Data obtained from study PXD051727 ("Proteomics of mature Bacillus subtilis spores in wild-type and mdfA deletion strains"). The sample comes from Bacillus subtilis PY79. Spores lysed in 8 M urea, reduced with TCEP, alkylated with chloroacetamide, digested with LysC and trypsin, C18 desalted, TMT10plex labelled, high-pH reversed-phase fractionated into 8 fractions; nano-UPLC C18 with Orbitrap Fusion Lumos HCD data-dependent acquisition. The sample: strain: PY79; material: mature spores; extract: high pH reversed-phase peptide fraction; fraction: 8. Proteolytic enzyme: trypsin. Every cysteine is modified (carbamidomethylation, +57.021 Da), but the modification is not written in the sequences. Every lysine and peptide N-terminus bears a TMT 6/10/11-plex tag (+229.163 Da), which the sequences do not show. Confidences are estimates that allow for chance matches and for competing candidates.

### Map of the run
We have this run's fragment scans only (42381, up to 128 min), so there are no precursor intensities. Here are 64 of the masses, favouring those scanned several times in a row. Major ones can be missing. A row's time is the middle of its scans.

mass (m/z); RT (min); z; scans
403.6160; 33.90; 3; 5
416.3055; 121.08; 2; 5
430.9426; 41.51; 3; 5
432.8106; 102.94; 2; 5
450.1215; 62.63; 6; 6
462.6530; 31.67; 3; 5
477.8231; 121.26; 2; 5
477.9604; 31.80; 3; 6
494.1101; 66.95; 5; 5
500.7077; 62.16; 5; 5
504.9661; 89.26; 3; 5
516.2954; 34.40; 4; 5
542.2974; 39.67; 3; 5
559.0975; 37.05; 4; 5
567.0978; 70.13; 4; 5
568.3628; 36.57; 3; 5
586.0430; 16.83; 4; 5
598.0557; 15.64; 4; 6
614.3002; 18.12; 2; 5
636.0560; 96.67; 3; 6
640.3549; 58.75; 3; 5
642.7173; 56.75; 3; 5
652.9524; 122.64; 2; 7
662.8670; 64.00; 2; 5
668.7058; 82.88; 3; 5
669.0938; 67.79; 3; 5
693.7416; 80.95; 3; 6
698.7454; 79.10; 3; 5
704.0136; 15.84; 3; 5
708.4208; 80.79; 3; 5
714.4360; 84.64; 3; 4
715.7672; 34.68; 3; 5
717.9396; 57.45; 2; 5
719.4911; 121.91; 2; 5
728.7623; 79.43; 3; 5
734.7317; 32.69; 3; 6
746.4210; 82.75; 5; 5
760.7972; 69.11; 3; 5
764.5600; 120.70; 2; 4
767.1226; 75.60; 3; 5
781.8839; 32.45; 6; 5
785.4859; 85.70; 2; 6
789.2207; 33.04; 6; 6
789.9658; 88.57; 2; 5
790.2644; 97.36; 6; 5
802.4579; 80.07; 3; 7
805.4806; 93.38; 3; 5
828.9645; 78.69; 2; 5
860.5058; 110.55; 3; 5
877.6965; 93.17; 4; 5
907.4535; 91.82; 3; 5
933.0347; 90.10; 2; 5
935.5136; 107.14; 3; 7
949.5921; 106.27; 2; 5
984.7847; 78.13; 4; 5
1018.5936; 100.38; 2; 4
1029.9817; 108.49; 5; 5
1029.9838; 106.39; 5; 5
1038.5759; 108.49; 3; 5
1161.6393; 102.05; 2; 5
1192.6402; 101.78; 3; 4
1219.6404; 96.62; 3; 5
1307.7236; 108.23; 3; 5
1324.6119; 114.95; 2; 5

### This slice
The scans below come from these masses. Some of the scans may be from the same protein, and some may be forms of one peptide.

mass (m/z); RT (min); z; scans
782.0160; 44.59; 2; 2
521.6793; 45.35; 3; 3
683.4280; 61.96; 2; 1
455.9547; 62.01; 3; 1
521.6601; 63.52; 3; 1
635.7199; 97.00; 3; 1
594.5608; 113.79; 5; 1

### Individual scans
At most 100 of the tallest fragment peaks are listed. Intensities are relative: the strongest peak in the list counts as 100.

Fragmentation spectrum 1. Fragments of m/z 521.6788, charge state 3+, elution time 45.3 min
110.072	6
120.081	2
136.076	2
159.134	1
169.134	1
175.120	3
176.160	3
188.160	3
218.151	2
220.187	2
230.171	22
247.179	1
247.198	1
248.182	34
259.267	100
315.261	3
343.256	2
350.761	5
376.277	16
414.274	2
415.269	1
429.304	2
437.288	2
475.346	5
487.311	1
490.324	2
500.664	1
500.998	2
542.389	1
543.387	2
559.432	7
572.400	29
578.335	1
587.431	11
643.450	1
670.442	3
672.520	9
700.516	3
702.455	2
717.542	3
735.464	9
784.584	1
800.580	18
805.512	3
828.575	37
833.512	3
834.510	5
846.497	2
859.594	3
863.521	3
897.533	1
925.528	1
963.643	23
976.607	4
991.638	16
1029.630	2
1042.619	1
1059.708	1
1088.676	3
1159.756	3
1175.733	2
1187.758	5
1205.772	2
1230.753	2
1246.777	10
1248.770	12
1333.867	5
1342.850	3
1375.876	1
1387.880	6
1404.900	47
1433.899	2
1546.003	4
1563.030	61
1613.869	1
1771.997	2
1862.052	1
Proposed sequence: KLQYPVK (confident)
Source protein: Protein CotJC (cotJC, Q45538)
Ion assignments:
y1 376.277
y2 475.346
y3 572.400
y4 735.464
y5 863.521
y6 976.607
b1 587.431
b2 700.516
b2^2 350.761
b3 828.575
b4 991.638
b6 1187.758
y5-NH3 846.497
a1 559.432
a2 672.520
a3 800.580
a4 963.643
precursor 1563.030
imm. Y 136.076
tag ion 230.171

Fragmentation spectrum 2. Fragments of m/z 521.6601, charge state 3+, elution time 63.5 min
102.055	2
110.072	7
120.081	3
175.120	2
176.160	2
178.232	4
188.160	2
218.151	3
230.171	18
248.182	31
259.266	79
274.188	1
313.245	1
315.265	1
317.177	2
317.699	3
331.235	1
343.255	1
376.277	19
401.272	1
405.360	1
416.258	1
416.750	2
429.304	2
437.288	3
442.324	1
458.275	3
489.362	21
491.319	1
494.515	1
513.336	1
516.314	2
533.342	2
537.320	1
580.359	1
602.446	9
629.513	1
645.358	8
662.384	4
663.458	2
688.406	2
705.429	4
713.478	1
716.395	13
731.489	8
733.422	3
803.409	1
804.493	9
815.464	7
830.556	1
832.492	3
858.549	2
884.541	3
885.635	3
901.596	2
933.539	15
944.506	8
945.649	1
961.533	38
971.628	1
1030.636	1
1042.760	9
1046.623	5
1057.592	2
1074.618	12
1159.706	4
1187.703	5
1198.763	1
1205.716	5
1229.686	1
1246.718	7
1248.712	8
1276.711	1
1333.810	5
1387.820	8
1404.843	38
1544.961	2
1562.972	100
Proposed sequence: FREAVEILK (confident)
Source protein: Protein CotJC (cotJC, Q45538)
Ion assignments:
y1 376.277
y2 489.362
y3 602.446
y4 731.489
y5 830.556
y6 901.596
y7 1030.636
b2 533.342
b3 662.384
b4 733.422
b5 832.492
b5^2 416.750
b6 961.533
b7 1074.618
b8 1187.703
y4-H2O 713.478
b2-NH3 516.314
b3-NH3 645.358
b4-NH3 716.395
b5-NH3 815.464
b6-NH3 944.506
b7-NH3 1057.592
a4 705.429
a5 804.493
a6 933.539
a7 1046.623
a8 1159.706
precursor 1562.972
imm. E 102.055
imm. F 120.081
tag ion 230.171

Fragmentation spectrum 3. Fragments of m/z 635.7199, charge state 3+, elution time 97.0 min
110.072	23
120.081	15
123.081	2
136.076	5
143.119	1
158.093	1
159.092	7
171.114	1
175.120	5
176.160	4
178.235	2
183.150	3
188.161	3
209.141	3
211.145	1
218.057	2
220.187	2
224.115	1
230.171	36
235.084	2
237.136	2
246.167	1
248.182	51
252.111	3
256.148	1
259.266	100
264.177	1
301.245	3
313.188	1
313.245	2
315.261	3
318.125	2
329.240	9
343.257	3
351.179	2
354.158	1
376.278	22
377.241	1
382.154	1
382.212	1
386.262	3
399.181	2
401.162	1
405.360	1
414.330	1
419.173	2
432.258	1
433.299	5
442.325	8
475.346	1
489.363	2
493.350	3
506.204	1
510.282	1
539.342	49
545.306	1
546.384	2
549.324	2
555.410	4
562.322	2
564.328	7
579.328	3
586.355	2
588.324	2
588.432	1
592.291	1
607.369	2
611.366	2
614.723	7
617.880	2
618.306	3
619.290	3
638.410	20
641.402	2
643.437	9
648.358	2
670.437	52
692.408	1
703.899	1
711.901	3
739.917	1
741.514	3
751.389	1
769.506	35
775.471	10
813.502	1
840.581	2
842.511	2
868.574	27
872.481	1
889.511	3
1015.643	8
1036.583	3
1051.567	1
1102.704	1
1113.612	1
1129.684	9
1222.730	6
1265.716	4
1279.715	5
Proposed sequence: VILDVVFNHVYK with an M+1 precursor (confident)
Source protein: Pullulanase (amyX, C0SPA0)
Ion assignments:
y1 376.278
y2 539.342
y3 638.410
y4 775.471
y5 889.511
y6 1036.583
b1 329.240
b2 442.325
b3 555.410
b4 670.437
b5 769.506
b6 868.574
b7 1015.643
b8 1129.684
y5-NH3 872.481
y6-NH3^2 510.282
a1 301.245
a2 414.330
a5 741.514
a6 840.581
int(HV-CO) 209.141
int(NH-CO) 224.115
int(HV) 237.136
int(NH) 252.111
int(NHV) 351.179
int(FNH) 399.181
imm. H 110.072
imm. F 120.081
imm. Y 136.076
tag ion 230.171

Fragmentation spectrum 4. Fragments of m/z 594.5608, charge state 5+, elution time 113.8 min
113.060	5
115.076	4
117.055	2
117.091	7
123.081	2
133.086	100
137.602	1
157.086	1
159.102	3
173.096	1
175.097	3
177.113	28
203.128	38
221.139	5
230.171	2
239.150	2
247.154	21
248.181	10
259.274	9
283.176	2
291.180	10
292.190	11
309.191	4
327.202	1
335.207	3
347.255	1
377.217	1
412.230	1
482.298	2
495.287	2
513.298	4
Proposed sequence: no confident match

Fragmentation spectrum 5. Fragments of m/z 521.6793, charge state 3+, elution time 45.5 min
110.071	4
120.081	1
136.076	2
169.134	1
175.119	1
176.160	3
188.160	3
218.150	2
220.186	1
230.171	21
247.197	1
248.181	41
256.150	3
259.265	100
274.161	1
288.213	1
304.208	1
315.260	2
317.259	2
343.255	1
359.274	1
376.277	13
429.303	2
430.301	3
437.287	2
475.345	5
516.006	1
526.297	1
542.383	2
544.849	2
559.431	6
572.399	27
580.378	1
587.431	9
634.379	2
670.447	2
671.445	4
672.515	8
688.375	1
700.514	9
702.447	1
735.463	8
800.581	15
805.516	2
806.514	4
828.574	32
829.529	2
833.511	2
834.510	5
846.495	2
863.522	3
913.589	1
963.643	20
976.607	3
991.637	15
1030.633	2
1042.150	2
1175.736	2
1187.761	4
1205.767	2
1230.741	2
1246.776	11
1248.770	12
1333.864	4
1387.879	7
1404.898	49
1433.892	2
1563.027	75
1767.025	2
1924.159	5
Same precursor as scan 1 and at about the same time. Shared peaks include scan 1's b4, b6, y1, y2, y3, y4, y5 and y6.
Proposed sequence: KLQYPVK (confident)
Source protein: Protein CotJC (cotJC, Q45538)
Ion assignments:
y1 376.277
y2 475.345
y3 572.399
y4 735.463
y5 863.522
y6 976.607
b1 587.431
b2 700.514
b3 828.574
b4 991.637
b5^2 544.849
b6 1187.761
y5-NH3 846.495
a1 559.431
a2 672.515
a3 800.581
a4 963.643
precursor-NH3^3 516.006
precursor 1563.027
imm. Y 136.076
tag ion 230.171

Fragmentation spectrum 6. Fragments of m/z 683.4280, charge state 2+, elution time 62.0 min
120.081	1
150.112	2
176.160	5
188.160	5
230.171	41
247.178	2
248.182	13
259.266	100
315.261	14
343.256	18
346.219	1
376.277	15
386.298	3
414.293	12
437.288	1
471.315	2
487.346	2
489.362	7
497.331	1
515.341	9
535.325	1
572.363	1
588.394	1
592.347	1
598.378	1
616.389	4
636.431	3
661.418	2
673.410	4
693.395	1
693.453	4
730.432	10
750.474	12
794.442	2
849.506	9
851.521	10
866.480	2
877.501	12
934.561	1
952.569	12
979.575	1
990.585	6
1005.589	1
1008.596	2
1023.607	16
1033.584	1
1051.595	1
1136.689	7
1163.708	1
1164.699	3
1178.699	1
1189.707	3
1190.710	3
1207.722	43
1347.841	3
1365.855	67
Proposed sequence: LATTGGFLK (confident)
Source protein: Cyclic di-AMP receptor A (darA, P37538)
Ion assignments:
y1 376.277
y2 489.362
y3 636.431
y4 693.453
y5 750.474
y6 851.521
y7 952.569
y8 1023.607
b1 343.256
b2 414.293
b3 515.341
b4 616.389
b5 673.410
b6 730.432
b7 877.501
b8 990.585
y7-H2O 934.561
y8-H2O 1005.589
b3-H2O 497.331
b4-H2O 598.378
a1 315.261
a2 386.298
a3 487.346
a4 588.394
a7 849.506
precursor 1365.855
imm. F 120.081
tag ion 230.171

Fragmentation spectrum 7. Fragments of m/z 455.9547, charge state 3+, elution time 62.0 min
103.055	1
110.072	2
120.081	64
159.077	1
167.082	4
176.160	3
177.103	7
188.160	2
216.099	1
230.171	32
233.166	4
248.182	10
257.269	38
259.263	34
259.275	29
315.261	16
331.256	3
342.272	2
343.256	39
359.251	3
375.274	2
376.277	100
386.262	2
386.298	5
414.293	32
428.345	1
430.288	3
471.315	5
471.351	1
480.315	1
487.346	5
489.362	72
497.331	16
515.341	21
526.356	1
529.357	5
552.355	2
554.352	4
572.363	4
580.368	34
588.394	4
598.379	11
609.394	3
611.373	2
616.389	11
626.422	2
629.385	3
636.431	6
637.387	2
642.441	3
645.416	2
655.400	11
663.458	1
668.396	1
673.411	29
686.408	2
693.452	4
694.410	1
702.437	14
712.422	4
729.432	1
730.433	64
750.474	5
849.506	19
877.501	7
Same neutral mass as scan 6, in a different charge state and at about the same time. Recurring here: scan 6's b5, b6, b7, y1, y2, y3, y4 and y5.
Proposed sequence: LATTGGFLK (confident)
Source protein: Cyclic di-AMP receptor A (darA, P37538)
Ion assignments:
y1 376.277
y2 489.362
y3 636.431
y4 693.452
y5 750.474
b1 343.256
b2 414.293
b3 515.341
b4 616.389
b5 673.411
b6 730.433
b7 877.501
y1-NH3 359.251
y2-H2O 471.351
b3-H2O 497.331
b4-H2O 598.379
b5-H2O 655.400
b6-H2O 712.422
a1 315.261
a2 386.298
a3 487.346
a4 588.394
a5 645.416
a6 702.437
a7 849.506
int(TG) 159.077
int(TGG) 216.099
imm. F 120.081
tag ion 230.171

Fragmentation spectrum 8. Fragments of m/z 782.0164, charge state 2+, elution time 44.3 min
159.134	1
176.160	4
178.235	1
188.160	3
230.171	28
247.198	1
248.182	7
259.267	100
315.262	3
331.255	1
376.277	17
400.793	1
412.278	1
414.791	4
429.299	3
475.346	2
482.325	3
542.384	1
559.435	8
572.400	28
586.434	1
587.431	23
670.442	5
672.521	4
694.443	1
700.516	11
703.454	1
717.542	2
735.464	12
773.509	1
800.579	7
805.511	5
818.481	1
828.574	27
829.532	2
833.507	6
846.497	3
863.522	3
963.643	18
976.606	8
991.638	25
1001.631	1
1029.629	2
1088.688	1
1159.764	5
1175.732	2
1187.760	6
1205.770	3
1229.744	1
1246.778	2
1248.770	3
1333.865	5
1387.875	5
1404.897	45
The same neutral mass as scan 5, at another charge. Shared peaks include that scan's b4, b6, y1, y2, y3, y4, y5 and y6.
Proposed sequence: KLQYPVK (confident)
Source protein: Protein CotJC (cotJC, Q45538)
Ion assignments:
y1 376.277
y2 475.346
y3 572.400
y4 735.464
y5 863.522
y6 976.606
b1 587.431
b2 700.516
b3 828.574
b4 991.638
b5 1088.688
b6 1187.760
y5-NH3 846.497
a1 559.435
a2 672.521
a3 800.579
a4 963.643
a6 1159.764
precursor-NH3^2 773.509
tag ion 230.171

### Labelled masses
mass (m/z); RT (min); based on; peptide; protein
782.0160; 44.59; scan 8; KLQYPVK; cotJC
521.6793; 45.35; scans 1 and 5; KLQYPVK; cotJC
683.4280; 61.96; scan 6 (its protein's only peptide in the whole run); LATTGGFLK; darA (rests on one peptide)
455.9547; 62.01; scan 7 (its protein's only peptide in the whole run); LATTGGFLK; darA (rests on one peptide)
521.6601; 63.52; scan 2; FREAVEILK; cotJC
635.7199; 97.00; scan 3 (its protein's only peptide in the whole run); VILDVVFNHVYK with an M+1 precursor; amyX (rests on one peptide)
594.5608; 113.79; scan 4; unassigned; -

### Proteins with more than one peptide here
- Scans 1, 2, 5 and 8: 2 peptides of Protein CotJC (cotJC, Q45538). These scans cover residues 7-13 and 172-180 of its 189 residues.